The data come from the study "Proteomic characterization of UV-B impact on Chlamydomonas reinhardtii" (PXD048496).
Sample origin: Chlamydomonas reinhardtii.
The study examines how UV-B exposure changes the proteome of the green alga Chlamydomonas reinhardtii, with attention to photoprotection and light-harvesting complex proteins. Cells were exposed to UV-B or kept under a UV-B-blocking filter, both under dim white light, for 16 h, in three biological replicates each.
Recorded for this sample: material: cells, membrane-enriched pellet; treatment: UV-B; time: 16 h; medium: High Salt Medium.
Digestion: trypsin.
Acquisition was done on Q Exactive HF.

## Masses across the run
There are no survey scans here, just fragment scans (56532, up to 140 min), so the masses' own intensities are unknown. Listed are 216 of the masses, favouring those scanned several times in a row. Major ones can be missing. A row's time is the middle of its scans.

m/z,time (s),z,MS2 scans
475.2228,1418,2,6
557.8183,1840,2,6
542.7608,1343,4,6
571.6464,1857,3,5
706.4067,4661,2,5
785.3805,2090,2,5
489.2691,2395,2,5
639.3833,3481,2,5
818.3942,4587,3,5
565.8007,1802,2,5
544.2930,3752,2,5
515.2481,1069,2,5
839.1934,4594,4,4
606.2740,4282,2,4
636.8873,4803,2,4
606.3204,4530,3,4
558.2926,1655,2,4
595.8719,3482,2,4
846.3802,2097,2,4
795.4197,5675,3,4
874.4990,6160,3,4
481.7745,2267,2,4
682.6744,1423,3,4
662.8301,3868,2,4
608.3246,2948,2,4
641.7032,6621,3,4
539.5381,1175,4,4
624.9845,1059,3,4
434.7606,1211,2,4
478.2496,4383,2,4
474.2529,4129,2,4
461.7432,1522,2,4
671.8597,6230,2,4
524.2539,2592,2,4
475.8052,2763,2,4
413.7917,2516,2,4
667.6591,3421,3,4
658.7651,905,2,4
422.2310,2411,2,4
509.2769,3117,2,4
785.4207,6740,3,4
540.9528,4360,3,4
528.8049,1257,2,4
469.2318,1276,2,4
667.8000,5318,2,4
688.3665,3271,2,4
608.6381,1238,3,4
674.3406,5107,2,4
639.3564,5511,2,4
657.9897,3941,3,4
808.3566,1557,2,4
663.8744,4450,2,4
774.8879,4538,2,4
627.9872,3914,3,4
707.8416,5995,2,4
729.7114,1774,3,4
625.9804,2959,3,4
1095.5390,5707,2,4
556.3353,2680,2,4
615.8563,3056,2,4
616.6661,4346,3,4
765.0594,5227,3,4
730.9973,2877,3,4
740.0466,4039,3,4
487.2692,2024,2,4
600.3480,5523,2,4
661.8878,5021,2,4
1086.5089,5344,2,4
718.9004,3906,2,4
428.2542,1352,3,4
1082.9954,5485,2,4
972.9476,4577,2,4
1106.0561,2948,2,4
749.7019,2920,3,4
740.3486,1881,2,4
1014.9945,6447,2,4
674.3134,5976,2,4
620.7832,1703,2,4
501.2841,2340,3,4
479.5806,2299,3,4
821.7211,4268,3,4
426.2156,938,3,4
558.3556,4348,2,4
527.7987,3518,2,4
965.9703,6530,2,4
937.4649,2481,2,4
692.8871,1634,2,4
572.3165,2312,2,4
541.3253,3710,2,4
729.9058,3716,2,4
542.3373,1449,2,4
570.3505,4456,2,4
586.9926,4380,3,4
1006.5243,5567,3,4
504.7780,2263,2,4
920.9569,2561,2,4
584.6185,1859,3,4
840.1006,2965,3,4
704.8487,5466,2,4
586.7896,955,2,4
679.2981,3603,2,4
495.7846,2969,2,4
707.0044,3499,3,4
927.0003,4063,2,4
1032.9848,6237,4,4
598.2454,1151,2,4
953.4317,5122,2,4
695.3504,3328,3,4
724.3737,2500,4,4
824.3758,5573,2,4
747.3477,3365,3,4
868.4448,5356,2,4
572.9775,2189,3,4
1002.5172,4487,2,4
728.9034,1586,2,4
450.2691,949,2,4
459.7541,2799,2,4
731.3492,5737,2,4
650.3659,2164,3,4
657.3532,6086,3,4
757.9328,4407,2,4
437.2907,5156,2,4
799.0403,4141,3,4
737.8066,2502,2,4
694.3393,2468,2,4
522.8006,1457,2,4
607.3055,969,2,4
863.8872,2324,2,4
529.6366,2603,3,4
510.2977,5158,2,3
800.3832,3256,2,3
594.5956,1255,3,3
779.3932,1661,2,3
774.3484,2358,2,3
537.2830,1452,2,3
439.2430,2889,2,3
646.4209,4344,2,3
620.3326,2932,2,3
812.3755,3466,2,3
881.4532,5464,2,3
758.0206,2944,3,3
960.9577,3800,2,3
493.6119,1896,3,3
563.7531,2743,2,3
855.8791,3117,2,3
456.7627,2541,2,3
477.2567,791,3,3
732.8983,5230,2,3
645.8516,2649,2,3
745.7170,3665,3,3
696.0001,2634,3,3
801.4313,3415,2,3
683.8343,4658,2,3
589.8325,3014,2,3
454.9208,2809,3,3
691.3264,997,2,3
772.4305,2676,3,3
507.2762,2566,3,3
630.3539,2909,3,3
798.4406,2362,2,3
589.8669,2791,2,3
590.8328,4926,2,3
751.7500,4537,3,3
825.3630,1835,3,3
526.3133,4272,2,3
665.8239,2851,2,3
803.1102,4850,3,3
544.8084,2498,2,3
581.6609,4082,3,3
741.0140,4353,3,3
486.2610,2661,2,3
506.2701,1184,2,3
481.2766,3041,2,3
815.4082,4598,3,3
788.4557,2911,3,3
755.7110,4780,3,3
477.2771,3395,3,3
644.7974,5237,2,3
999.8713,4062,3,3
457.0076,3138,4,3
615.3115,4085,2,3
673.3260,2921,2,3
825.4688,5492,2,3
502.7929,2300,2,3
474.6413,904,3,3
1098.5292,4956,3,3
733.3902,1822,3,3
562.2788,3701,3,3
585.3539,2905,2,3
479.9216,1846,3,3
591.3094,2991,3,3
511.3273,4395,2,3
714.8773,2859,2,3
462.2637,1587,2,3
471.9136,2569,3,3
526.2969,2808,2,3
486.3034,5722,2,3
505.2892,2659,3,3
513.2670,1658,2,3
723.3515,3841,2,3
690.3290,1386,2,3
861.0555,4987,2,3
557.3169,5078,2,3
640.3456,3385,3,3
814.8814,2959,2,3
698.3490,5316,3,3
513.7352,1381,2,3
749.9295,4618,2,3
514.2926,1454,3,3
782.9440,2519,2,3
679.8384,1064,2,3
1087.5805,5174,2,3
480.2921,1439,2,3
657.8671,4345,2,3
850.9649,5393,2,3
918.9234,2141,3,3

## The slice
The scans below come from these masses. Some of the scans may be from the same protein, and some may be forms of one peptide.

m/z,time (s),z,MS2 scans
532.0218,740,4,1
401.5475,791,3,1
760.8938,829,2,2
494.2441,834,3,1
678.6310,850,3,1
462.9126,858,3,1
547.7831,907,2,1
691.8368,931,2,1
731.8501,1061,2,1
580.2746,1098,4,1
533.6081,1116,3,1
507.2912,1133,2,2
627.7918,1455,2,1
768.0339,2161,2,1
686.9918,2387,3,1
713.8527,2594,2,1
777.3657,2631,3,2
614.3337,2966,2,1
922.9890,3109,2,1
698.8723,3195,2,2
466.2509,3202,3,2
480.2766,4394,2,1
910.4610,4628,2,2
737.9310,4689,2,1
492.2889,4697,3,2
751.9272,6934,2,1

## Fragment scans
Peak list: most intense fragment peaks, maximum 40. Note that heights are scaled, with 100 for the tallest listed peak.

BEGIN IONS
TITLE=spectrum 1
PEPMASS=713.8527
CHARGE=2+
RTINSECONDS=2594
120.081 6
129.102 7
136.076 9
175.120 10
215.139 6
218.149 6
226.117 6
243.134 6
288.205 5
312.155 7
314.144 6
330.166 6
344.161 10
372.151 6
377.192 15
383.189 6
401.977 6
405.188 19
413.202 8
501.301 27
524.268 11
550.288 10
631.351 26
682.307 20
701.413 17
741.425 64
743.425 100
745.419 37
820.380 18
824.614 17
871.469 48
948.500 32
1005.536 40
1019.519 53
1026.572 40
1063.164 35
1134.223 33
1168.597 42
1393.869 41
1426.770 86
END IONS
Explained peaks:
1168.597 y10
1005.536 y9
631.351 y5
175.120 y1
136.076 imm. Y
120.081 imm. F
288.205 y2
First choice: EEYGGFITNQLR
Estimated probability: 0.65
Not ruled out: something else, probability 0.35
From: valine--tRNA ligase (CHLRE_07g350500v5, A0A2K3DL88), if the peptide is right

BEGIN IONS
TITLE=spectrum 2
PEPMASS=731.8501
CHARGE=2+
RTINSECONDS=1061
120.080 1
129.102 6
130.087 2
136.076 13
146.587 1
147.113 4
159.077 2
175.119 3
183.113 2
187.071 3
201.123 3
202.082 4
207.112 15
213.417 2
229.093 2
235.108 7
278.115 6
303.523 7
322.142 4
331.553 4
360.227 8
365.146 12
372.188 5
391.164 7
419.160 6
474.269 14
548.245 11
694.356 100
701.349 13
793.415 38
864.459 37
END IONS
Explained peaks:
694.356 y6
793.415 y7
864.459 y8
207.112 a2
474.269 y4
136.076 imm. Y
365.146 int YSN
360.227 y3
235.108 b2
419.160 b4-NH3
129.102 y1-H2O
278.115 int NY
322.142 b3
147.113 y1
202.082 int SN
229.093 int NN
130.087 y1-NH3
First choice: AYSNYAVGYNNVK
Estimated probability: 0.99
From: Uncharacterized protein (CHLRE_06g295450v5, A8IPI7)

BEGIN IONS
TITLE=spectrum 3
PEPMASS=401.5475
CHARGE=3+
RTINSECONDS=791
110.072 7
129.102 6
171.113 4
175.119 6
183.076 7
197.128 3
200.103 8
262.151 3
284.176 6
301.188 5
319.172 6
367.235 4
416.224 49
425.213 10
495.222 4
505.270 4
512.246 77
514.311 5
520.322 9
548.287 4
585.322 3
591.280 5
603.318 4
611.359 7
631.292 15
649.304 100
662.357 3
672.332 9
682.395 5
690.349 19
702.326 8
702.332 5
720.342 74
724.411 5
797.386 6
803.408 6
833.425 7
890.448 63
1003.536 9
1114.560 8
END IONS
Explained peaks:
649.304 y5
512.246 y4
720.342 y6
890.448 y8
631.292 y5-H2O
425.213 y3
1003.536 y9
200.103 b2
1114.560 y10-NH3
833.425 y7
183.076 b2-NH3
110.072 imm. H
175.119 y1
702.332 y6-H2O
171.113 int LG
495.222 y4-NH3
262.151 y2
First choice: AQLGLAHSYSR
Estimated probability: 0.99
From: Nucleolar protein 56 (CHLRE_12g525200v5, A0A2K3D4E7)

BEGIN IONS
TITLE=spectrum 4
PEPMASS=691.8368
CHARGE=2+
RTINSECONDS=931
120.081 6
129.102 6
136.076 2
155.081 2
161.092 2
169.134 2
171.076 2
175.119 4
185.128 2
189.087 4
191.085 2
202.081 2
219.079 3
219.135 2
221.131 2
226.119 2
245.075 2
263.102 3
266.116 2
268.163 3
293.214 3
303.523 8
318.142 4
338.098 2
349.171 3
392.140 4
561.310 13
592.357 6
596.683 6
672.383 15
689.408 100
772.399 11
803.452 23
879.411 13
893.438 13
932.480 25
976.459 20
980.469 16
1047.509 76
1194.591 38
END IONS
Explained peaks:
689.408 y6
1047.509 y9
1194.591 y10
803.452 y7
672.383 y6-NH3
129.102 y1-H2O
120.081 imm. F
592.357 y5
189.087 b2
318.142 b3-H2O
263.102 int FD
245.075 int DE
171.076 b2-H2O
161.092 a2
First choice: STFDENPAAFRK
Estimated probability: 0.99
From: Magnesium-chelatase subunit ChlI, chloroplastic (CHLI, Q94FT3)

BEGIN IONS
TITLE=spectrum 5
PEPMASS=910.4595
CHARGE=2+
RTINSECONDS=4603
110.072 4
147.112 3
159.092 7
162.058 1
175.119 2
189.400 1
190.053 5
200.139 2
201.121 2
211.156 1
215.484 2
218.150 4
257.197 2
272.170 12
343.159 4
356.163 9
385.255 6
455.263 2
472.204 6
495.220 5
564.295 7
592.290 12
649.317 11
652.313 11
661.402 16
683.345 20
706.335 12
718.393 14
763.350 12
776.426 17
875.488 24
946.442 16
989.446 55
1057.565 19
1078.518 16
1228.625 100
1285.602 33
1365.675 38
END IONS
Explained peaks:
1228.625 y12
989.446 b10
1365.675 y13
1285.602 b13-H2O
683.345 y13^2
1057.565 y9
718.393 y6
706.335 b7
763.350 b8
592.290 b5
652.313 b13^2
649.317 b6
356.163 b3
159.092 imm. W
564.295 a5
495.220 b10^2
110.072 imm. H
218.150 y2
147.112 y1
200.139 y2-H2O
201.121 y2-NH3
First choice: C[Pyro-carbamidomethyl]VLVHGGGPEINSWLAK
Estimated probability: 0.70
Not ruled out: something else, probability 0.30
From: acetylglutamate kinase (CHLRE_01g015000v5, A8HPI1), if the peptide is right

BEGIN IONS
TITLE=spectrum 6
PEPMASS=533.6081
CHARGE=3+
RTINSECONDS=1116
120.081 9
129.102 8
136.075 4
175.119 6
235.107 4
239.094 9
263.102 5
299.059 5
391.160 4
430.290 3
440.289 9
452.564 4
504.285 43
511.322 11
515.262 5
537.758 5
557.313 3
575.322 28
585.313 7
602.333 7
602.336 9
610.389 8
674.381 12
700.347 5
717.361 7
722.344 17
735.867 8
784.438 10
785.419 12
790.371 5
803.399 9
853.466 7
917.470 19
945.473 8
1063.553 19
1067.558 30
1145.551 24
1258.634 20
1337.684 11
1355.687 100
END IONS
Explained peaks:
1355.687 y12
1145.551 y10
1258.634 y11
1337.684 y12-H2O
602.336 y5
735.867 y13^2
945.473 y8
717.361 y6
585.313 y5-NH3
175.119 y1
537.758 y9^2
430.290 y3
First choice: KDPLAEIDDGDRVR
Estimated probability: 0.99
From: Magnesium-chelatase subunit ChlI, chloroplastic (CHLI, Q94FT3)
Probable co-eluting peptide: FDQVAPM[Oxidation]LK/2 at m/z 532.78, with b2 263.102, b3 391.160, y4 504.285, y5 575.322, y8 917.470

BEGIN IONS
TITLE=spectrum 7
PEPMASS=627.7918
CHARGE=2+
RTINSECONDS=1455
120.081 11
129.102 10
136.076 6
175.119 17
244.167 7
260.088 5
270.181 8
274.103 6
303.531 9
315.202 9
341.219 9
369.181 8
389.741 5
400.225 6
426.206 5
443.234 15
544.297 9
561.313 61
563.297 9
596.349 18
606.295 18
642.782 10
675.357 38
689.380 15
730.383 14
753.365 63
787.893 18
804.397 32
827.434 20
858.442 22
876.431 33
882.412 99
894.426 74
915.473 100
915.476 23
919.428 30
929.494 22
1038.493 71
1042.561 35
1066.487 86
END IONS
Compared with scan 4, this peptide measures about 128.09 Da lighter. Moved by the same mass: that scan's y6 to 561.313 (y5 here), y7 to 675.357 (y6 here), y9 to 919.428 (y8 here), y10 to 1066.487 (y9 here).
Explained peaks:
1066.487 y9
561.313 y5
675.357 y6
804.397 y7
919.428 y8
175.119 y1
120.081 imm. F
First choice: STFDENPAAFR
Estimated probability: 0.99
From: Magnesium-chelatase subunit ChlI, chloroplastic (CHLI, Q94FT3)

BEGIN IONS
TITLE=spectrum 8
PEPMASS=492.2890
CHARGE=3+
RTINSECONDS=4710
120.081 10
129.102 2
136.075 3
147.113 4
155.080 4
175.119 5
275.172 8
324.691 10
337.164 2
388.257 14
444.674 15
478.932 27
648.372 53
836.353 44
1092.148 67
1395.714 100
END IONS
Explained peaks:
648.372 y5
388.257 y3
324.691 y5^2
275.172 y2
147.113 y1
136.075 imm. Y
129.102 y1-H2O
First choice: VTILSEALPYLQK
Estimated probability: 0.90
From: acetylglutamate kinase (CHLRE_01g015000v5, A8HPI1)

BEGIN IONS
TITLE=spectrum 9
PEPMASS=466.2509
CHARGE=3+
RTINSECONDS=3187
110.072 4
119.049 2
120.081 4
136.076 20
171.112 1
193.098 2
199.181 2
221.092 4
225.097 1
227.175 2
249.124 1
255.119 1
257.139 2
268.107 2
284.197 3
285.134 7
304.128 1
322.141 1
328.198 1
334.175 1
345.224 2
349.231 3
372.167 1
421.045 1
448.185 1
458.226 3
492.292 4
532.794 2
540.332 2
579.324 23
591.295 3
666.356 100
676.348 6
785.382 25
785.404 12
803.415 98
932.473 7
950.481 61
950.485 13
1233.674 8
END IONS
Explained peaks:
666.356 y6
803.415 y7
579.324 y5
136.076 imm. Y
950.485 y8
785.404 y7-H2O
1233.674 y11
932.473 y8-H2O
285.134 int FH
221.092 b2
110.072 imm. H
492.292 y4
120.081 imm. F
284.197 int GLI
199.181 int LI-CO
193.098 a2
257.139 int FH-CO
345.224 y3
227.175 int LI
328.198 y3-NH3
171.112 int GL
372.167 int FHS
334.175 b3
304.128 int SSF-H2O
322.141 int SSF
225.097 int HS
First choice: YGLIFHSSFIGR
Estimated probability: 0.99
From: Nucleolar protein 56 (CHLRE_12g525200v5, A0A2K3D4E7)

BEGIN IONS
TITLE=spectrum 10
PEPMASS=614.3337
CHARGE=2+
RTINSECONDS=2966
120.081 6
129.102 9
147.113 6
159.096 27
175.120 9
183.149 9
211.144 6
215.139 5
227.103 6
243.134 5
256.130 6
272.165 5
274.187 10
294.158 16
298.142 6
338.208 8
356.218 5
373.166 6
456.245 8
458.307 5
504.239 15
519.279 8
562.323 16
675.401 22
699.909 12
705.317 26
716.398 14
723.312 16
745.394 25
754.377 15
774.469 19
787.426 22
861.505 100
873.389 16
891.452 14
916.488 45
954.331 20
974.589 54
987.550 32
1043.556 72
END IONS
Explained peaks:
916.488 y8
787.426 y7
504.239 y4
716.398 y6
274.187 y2
175.120 y1
215.139 b2
First choice: LTPEAVLDDVR
Estimated probability: 0.99
From: Thioredoxin domain-containing protein (CHLRE_10g426400v5, A0A2K3D9J2)

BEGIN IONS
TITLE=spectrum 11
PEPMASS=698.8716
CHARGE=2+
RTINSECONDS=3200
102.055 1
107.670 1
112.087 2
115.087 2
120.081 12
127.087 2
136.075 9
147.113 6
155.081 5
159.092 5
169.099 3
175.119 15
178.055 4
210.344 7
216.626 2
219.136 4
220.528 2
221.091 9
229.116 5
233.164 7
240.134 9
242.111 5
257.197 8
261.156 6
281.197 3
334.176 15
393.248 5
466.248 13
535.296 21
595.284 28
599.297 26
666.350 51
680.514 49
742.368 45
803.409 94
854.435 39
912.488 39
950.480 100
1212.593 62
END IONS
The same neutral mass as scan 9, in a different charge state and at about the same time. Shared peaks include scan 9's b2, b3, y6, y7 and y8.
Explained peaks:
950.480 y8
803.409 y7
666.350 y6
175.119 y1
334.176 b3
120.081 imm. F
136.075 imm. Y
221.091 b2
233.164 int IF-CO
261.156 int IF
112.087 imm. R-NH3
First choice: YGLIFHSSFIGR
Estimated probability: 0.99
From: Nucleolar protein 56 (CHLRE_12g525200v5, A0A2K3D4E7)

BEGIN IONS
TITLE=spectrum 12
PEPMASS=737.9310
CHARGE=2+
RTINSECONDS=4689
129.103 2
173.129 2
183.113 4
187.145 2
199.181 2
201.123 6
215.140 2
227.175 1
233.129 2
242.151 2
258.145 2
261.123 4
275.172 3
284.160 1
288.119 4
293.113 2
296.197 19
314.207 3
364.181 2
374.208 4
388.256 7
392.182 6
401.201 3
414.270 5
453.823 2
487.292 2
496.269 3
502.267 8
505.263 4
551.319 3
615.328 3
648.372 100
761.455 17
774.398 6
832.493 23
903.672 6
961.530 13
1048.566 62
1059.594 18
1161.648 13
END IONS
Same neutral mass as scan 8, at another charge and at about the same time. Recurring here: scan 8's y2, y3 and y5.
Explained peaks:
648.372 y5
1048.566 y9
832.493 y7
296.197 b3-H2O
761.455 y6
1161.648 y10
961.530 y8
502.267 int PYLQ
388.256 y3
201.123 b2
183.113 b2-H2O
374.208 int LPY
261.123 int PY
288.119 int SEA
401.201 int LSEA
275.172 y2
314.207 b3
551.319 y4
215.140 int TI
258.145 y2-NH3
173.129 a2
233.129 int PY-CO
487.292 int LPYL
199.181 int IL-CO
187.145 int TI-CO
129.103 y1-H2O
242.151 int LQ
227.175 int IL
First choice: VTILSEALPYLQK
Estimated probability: 0.99
From: acetylglutamate kinase (CHLRE_01g015000v5, A8HPI1)

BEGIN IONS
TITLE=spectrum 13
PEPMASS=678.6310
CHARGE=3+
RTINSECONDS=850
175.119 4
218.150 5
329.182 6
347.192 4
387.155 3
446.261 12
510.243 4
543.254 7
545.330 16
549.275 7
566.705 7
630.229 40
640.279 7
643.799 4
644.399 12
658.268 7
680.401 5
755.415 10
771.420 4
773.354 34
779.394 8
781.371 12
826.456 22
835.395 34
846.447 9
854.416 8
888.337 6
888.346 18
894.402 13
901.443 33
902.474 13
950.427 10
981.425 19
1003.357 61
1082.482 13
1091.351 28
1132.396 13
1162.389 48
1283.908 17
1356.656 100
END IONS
Explained peaks:
1003.357 b8
545.330 y5
902.474 y8
1132.396 b9
446.261 y4
644.399 y6
755.415 y7-H2O
658.268 b5
640.279 b5-H2O
543.254 b4
566.705 b9^2
888.337 b7
329.182 y3-H2O
218.150 y2
347.192 y3
387.155 b6^2
First choice: [Formyl]-KRDDDDDDEEEVVVEAK
Estimated probability: 0.70
Not ruled out: K[Formyl]RDDDDDDEEEVVVEAK, probability 0.10; something else, probability 0.20
Localization is not certain.
From: Nucleolar protein 56 (CHLRE_12g525200v5, A0A2K3D4E7), if the peptide is right

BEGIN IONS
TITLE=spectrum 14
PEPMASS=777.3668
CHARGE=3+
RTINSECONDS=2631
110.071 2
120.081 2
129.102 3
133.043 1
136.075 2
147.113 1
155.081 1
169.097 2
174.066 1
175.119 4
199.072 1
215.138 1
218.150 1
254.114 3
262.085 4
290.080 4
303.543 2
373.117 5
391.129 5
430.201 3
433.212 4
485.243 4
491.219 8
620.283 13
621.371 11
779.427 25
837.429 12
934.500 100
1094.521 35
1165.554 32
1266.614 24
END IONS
Explained peaks:
1094.521 b10
1165.554 b11
620.283 y6
491.219 b9^2
129.102 y1-H2O
254.114 b2-H2O
110.071 imm. H
218.150 y2
147.113 y1
First choice: [Formyl]-DKGGLSEEHLAAMTEITGDEAK
Estimated probability: 0.35
Not ruled out: something else, probability 0.65
From: Nucleolar protein 56 (CHLRE_12g525200v5, A0A2K3D4E7), if the peptide is right

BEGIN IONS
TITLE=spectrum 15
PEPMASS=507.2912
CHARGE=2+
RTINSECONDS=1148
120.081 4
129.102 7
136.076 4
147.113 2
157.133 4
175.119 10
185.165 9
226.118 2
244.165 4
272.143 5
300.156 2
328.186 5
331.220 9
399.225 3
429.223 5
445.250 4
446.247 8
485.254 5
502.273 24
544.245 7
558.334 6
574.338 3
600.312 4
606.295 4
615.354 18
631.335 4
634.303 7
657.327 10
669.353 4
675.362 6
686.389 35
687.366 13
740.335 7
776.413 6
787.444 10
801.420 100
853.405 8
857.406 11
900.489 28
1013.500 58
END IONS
Explained peaks:
801.420 y8
686.389 y7
900.489 y9
502.273 y5
615.354 y6
175.119 y1
185.165 a2
328.186 b3
485.254 y5-NH3
445.250 y4
399.225 b4
300.156 int DAL
First choice: LVDALGGVNR
Estimated probability: 0.99
From: Peptidase S49 domain-containing protein (CHLRE_10g444550v5, A0A2K3DAQ7)

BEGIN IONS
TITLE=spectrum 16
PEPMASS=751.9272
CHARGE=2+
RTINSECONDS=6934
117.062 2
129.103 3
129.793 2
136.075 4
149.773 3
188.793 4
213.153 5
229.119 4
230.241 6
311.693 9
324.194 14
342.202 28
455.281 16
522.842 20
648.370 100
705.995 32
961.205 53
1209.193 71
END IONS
Explained peaks:
648.370 y5
342.202 b3
455.281 b4
324.194 b3-H2O
136.075 imm. Y
229.119 b2
129.103 y1-H2O
First choice: [Formyl]-VTILSEALPYLQK
Estimated probability: 0.40
Not ruled out: something else, probability 0.60
From: acetylglutamate kinase (CHLRE_01g015000v5, A8HPI1), if the peptide is right

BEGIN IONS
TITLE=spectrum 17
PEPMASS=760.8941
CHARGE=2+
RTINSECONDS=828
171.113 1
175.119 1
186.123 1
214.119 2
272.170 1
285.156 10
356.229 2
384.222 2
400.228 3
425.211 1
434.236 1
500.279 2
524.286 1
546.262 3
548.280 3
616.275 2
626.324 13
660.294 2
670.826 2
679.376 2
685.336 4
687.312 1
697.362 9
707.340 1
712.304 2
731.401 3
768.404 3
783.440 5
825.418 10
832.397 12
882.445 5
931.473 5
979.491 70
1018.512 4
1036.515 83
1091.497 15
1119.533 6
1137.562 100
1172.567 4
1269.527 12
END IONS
Explained peaks:
1137.562 y13
1036.515 y12
979.491 y11
626.324 y6
285.156 b3
825.418 y9
697.362 y7
882.445 y10
1018.512 y12-H2O
400.228 y4
768.404 y8
356.229 a4
384.222 b4
214.119 int VN
186.123 int VN-CO
171.113 b2
524.286 b6-H2O
175.119 y1
272.170 y2
First choice: AVNVTGPGGAAPEGAPR
Estimated probability: 0.99
From: Putative nucleic acid binding protein (Nab1, Q8GV23)

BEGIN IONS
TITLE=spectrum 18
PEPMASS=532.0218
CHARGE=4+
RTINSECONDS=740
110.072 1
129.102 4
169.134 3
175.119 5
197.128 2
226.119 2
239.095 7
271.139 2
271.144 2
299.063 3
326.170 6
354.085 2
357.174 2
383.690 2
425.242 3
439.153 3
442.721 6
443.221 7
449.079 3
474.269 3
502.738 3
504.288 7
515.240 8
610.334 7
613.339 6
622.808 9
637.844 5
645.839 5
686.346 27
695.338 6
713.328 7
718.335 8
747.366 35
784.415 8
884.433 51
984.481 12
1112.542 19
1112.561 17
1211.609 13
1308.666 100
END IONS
Explained peaks:
1308.666 y12
884.433 y8
1112.542 y10
1211.609 y11
718.335 b8
504.288 y5
442.721 y8^2
326.170 int PVE
175.119 y1
169.134 int VP-CO
425.242 int VPVE
197.128 int VP
271.139 int VNG
110.072 imm. H
First choice: ASSTTVNGVPVEVHNEGGSKR
Estimated probability: 0.90
From: Uncharacterized protein (CHLRE_06g295450v5, A8IPI7)

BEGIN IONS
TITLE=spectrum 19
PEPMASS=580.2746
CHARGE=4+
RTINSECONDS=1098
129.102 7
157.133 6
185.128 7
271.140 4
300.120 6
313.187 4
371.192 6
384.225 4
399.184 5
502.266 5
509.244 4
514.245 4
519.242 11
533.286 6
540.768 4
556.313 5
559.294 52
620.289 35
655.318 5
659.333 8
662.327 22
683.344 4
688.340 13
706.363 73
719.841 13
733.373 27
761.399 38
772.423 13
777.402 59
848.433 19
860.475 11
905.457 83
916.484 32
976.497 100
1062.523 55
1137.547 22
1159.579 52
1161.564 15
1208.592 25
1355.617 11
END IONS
Explained peaks:
620.289 y6
733.373 y7
1208.592 b12
1137.547 b11
719.841 b14-H2O^2
1355.617 b13
519.242 y5
129.102 y1-H2O
First choice: DKGGLSEEHLAAM[Oxidation]TEITGDEAK
Estimated probability: 0.90
From: Nucleolar protein 56 (CHLRE_12g525200v5, A0A2K3D4E7)
Probable co-eluting peptide: ALAGAAFGAAGQR/2 at m/z 580.81, with b2 185.128, b4 313.187, b5 384.225, y6 559.294, y7 706.363, y8 777.402, y9 848.433, y10 905.457, y11 976.497

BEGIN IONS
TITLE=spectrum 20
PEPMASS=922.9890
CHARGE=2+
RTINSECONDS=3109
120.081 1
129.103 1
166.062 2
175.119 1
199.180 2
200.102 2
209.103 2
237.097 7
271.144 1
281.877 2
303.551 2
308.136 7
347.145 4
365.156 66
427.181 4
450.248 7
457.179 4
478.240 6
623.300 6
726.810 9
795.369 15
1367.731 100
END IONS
Explained peaks:
1367.731 y13
365.156 b4
450.248 a5
308.136 b3
237.097 b2
478.240 b5
623.300 int PAEEPV
427.181 int PAEE
347.145 b4-H2O
209.103 a2
200.102 int AAG
166.062 b1
129.103 y1-H2O
First choice: [Formyl]-HAAGIPAEEPVTVVELGK
Estimated probability: 0.40
Not ruled out: something else, probability 0.60
From: Peptidase S49 domain-containing protein (CHLRE_10g444550v5, A0A2K3DAQ7), if the peptide is right

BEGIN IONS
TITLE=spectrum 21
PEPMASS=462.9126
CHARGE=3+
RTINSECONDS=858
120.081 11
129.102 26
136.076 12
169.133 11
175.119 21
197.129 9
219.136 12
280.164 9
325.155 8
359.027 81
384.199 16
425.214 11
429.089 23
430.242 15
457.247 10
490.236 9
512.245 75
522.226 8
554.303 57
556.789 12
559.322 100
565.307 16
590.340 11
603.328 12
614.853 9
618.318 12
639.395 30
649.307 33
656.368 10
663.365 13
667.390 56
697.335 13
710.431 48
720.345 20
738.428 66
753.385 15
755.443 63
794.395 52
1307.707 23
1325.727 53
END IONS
Compared with scan 3, the neutral mass is about 184.10 Da heavier. Recurring here: that scan's y1, y3, y4, y5 and y6. Shifted by that mass: that scan's b2 to 384.199 (b3 here).
Explained peaks:
512.245 y4
738.428 b7
554.303 b5
667.390 b6
710.431 a7
649.307 y5
639.395 a6
175.119 y1
720.345 y6
384.199 b3
136.076 imm. Y
425.214 y3
325.155 y5^2
First choice: [Formyl]-RAQLGLAHSYSR
Estimated probability: 0.70
Not ruled out: something else, probability 0.30
From: Nucleolar protein 56 (CHLRE_12g525200v5, A0A2K3D4E7), if the peptide is right

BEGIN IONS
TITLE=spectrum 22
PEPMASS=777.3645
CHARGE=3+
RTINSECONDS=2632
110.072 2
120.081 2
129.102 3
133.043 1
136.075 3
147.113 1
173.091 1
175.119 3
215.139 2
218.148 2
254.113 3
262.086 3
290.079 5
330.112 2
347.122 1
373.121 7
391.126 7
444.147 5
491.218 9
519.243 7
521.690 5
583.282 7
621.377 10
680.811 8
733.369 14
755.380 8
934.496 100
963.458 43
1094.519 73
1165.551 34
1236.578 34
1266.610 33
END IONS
Explained peaks:
1094.519 b10
963.458 y9
1165.551 b11
1236.578 b12
733.369 y7
491.218 b9^2
583.282 b11^2
519.243 y5
254.113 b2-H2O
129.102 y1-H2O
215.139 int IT
110.072 imm. H
218.148 y2
147.113 y1
First choice: [Formyl]-DKGGLSEEHLAAMTEITGDEAK
Estimated probability: 0.35
Not ruled out: something else, probability 0.65
From: Nucleolar protein 56 (CHLRE_12g525200v5, A0A2K3D4E7), if the peptide is right

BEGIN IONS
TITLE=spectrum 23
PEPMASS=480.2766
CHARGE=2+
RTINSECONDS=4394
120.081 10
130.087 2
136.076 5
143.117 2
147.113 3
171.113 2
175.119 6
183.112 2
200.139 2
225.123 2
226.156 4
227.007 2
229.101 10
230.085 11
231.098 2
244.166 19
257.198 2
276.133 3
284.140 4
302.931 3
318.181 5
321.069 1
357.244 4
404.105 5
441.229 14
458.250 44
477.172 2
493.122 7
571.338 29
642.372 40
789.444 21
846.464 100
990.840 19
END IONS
Explained peaks:
846.464 y7
458.250 y3
642.372 y5
571.338 y4
789.444 y6
441.229 y3-NH3
120.081 imm. F
175.119 y1
318.181 b3
284.140 int PW
276.133 int GFA
171.113 b2
143.117 a2
First choice: LGFALPWR
Estimated probability: 0.99
From: Peptidase S49 domain-containing protein (CHLRE_10g444550v5, A0A2K3DAQ7)

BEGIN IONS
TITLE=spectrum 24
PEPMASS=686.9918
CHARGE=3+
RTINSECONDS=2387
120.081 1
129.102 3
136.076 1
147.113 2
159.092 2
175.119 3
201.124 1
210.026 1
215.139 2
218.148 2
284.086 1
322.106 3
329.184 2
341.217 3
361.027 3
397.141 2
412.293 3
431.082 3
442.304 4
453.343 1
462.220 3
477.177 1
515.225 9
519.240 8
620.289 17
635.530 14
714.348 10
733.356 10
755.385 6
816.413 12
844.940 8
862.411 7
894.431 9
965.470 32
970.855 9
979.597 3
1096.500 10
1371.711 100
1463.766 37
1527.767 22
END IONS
Relative to scan 19, the neutral mass is about 259.12 Da lighter. The peaks in common include that scan's y5 and y6. Shifted by that mass: scan 19's b13 to 1096.500 (b11 here).
Explained peaks:
965.470 b10
620.289 y6
1096.500 b11
894.431 b9
519.240 y5
862.411 y8
129.102 y1-H2O
462.220 y4
218.148 y2
329.184 y3-H2O
147.113 y1
201.124 y2-NH3
First choice: GGLSEEHLAAMTEITGDEAK
Estimated probability: 0.90
From: Nucleolar protein 56 (CHLRE_12g525200v5, A0A2K3D4E7)

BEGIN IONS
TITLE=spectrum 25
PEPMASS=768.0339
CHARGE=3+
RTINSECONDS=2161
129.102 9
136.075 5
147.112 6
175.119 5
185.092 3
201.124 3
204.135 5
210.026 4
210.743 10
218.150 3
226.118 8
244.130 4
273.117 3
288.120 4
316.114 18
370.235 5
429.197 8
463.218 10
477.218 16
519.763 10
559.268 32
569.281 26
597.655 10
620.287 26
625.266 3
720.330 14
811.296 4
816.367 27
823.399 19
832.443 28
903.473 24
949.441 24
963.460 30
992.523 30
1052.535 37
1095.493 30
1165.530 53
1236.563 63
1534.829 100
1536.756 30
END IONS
Compared with scan 24, the neutral mass is about 243.13 Da heavier. Shared peaks include scan 24's y1, y2 and y6.
Explained peaks:
1236.563 y12
1165.530 y11
963.460 y9
816.367 b8
620.287 y6
569.281 b11^2
316.114 int DEA
477.218 b9^2
129.102 y1-H2O
226.118 b2-H2O
147.112 y1
244.130 b2
201.124 y2-NH3
218.150 y2
First choice: DKGGLSEEHLAAMTEITGDEAK
Estimated probability: 0.90
From: Nucleolar protein 56 (CHLRE_12g525200v5, A0A2K3D4E7)

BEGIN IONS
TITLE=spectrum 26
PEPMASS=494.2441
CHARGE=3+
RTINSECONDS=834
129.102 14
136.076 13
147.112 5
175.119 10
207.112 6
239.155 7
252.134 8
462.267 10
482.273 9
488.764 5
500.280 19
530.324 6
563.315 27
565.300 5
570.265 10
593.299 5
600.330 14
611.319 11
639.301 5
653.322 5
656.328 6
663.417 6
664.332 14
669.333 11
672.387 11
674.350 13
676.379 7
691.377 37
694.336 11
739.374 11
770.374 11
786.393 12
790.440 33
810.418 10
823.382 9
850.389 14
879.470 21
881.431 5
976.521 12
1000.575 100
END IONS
Explained peaks:
500.280 b5
850.389 y8
664.332 y6
600.330 y6-CH4SO
129.102 y1-H2O
786.393 y8-CH4SO
482.273 b5-H2O
593.299 y5
147.112 y1
First choice: KNASVMGEAM[Oxidation]EAVK
Estimated probability: 0.90
From: Nucleolar protein 56 (CHLRE_12g525200v5, A0A2K3D4E7)

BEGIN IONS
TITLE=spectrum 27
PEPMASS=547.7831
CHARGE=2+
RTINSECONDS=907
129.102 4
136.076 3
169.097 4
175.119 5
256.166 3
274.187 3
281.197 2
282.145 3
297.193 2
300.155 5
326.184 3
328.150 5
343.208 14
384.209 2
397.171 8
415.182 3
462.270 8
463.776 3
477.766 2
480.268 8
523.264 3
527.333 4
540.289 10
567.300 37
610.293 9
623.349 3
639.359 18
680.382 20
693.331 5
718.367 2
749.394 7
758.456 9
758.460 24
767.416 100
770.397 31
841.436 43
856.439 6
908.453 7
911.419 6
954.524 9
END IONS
Explained peaks:
767.416 y7
567.300 y5
680.382 y6
343.208 y3
480.268 y4
397.171 b4-H2O
175.119 y1
328.150 b3
300.155 a3
169.097 int PA
415.182 b4
326.184 y3-NH3
384.209 y7^2
First choice: [Formyl]-EGISISHPAR
Estimated probability: 0.80
Not ruled out: something else, probability 0.20
From: Magnesium-chelatase subunit ChlI, chloroplastic (CHLI, Q94FT3), if the peptide is right

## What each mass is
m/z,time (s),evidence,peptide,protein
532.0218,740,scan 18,ASSTTVNGVPVEVHNEGGSKR,Uncharacterized protein (A8IPI7)
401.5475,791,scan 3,AQLGLAHSYSR,Nucleolar protein 56 (A0A2K3D4E7)
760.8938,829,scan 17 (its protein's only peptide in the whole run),AVNVTGPGGAAPEGAPR,Nab1 (rests on one peptide)
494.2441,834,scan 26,KNASVMGEAM[Oxidation]EAVK,Nucleolar protein 56 (A0A2K3D4E7)
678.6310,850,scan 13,[Formyl]-KRDDDDDDEEEVVVEAK (uncertain),"Nucleolar protein 56 (A0A2K3D4E7), if the peptide is right"
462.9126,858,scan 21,[Formyl]-RAQLGLAHSYSR (uncertain),"Nucleolar protein 56 (A0A2K3D4E7), if the peptide is right"
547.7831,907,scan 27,[Formyl]-EGISISHPAR (uncertain),"CHLI, if the peptide is right"
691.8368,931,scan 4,STFDENPAAFRK,CHLI
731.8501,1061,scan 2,AYSNYAVGYNNVK,Uncharacterized protein (A8IPI7)
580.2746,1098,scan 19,DKGGLSEEHLAAM[Oxidation]TEITGDEAK,Nucleolar protein 56 (A0A2K3D4E7)
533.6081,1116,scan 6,KDPLAEIDDGDRVR,CHLI
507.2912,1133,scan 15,LVDALGGVNR,Peptidase S49 domain-containing protein (A0A2K3DAQ7)
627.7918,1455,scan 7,STFDENPAAFR,CHLI
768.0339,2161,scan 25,DKGGLSEEHLAAMTEITGDEAK,Nucleolar protein 56 (A0A2K3D4E7)
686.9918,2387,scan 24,GGLSEEHLAAMTEITGDEAK,Nucleolar protein 56 (A0A2K3D4E7)
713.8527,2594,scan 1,EEYGGFITNQLR (uncertain),"valine--tRNA ligase (A0A2K3DL88), if the peptide is right"
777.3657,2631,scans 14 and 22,[Formyl]-DKGGLSEEHLAAMTEITGDEAK (only a guess),"Nucleolar protein 56 (A0A2K3D4E7), if the peptide is right"
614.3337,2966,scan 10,LTPEAVLDDVR,Thioredoxin domain-containing protein (A0A2K3D9J2)
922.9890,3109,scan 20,[Formyl]-HAAGIPAEEPVTVVELGK (only a guess),"Peptidase S49 domain-containing protein (A0A2K3DAQ7), if the peptide is right"
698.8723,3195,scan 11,YGLIFHSSFIGR,Nucleolar protein 56 (A0A2K3D4E7)
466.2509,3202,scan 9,YGLIFHSSFIGR,Nucleolar protein 56 (A0A2K3D4E7)
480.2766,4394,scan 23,LGFALPWR,Peptidase S49 domain-containing protein (A0A2K3DAQ7)
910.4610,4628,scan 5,C[Pyro-carbamidomethyl]VLVHGGGPEINSWLAK (uncertain),"acetylglutamate kinase (A8HPI1), if the peptide is right"
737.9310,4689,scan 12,VTILSEALPYLQK,acetylglutamate kinase (A8HPI1)
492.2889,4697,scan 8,VTILSEALPYLQK,acetylglutamate kinase (A8HPI1)
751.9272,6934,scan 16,[Formyl]-VTILSEALPYLQK (only a guess),"acetylglutamate kinase (A8HPI1), if the peptide is right"

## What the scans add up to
- Scans 2 and 18: 2 peptides of Uncharacterized protein (CHLRE_06g295450v5, A8IPI7). These scans cover residues 29-49 and 121-133 of its 418 residues.
- Scans 3, 9, 11, 19, 24, 25 and 26: 5 peptides of Nucleolar protein 56 (CHLRE_12g525200v5, A0A2K3D4E7). These scans cover residues 146-156, 221-242, 350-361 and 418-431 of its 503 residues. Scans 13, 14, 21 and 22 may belong here too.
- Scans 4, 6 and 7: 3 peptides of Magnesium-chelatase subunit ChlI, chloroplastic (CHLI, Q94FT3). These scans cover residues 297-308 and 394-407 of its 417 residues. Scan 27 may belong here too.
- Scans 15 and 23: 2 peptides of Peptidase S49 domain-containing protein (CHLRE_10g444550v5, A0A2K3DAQ7). These scans cover residues 114-121 and 591-600 of its 770 residues. Scan 20 may belong here too.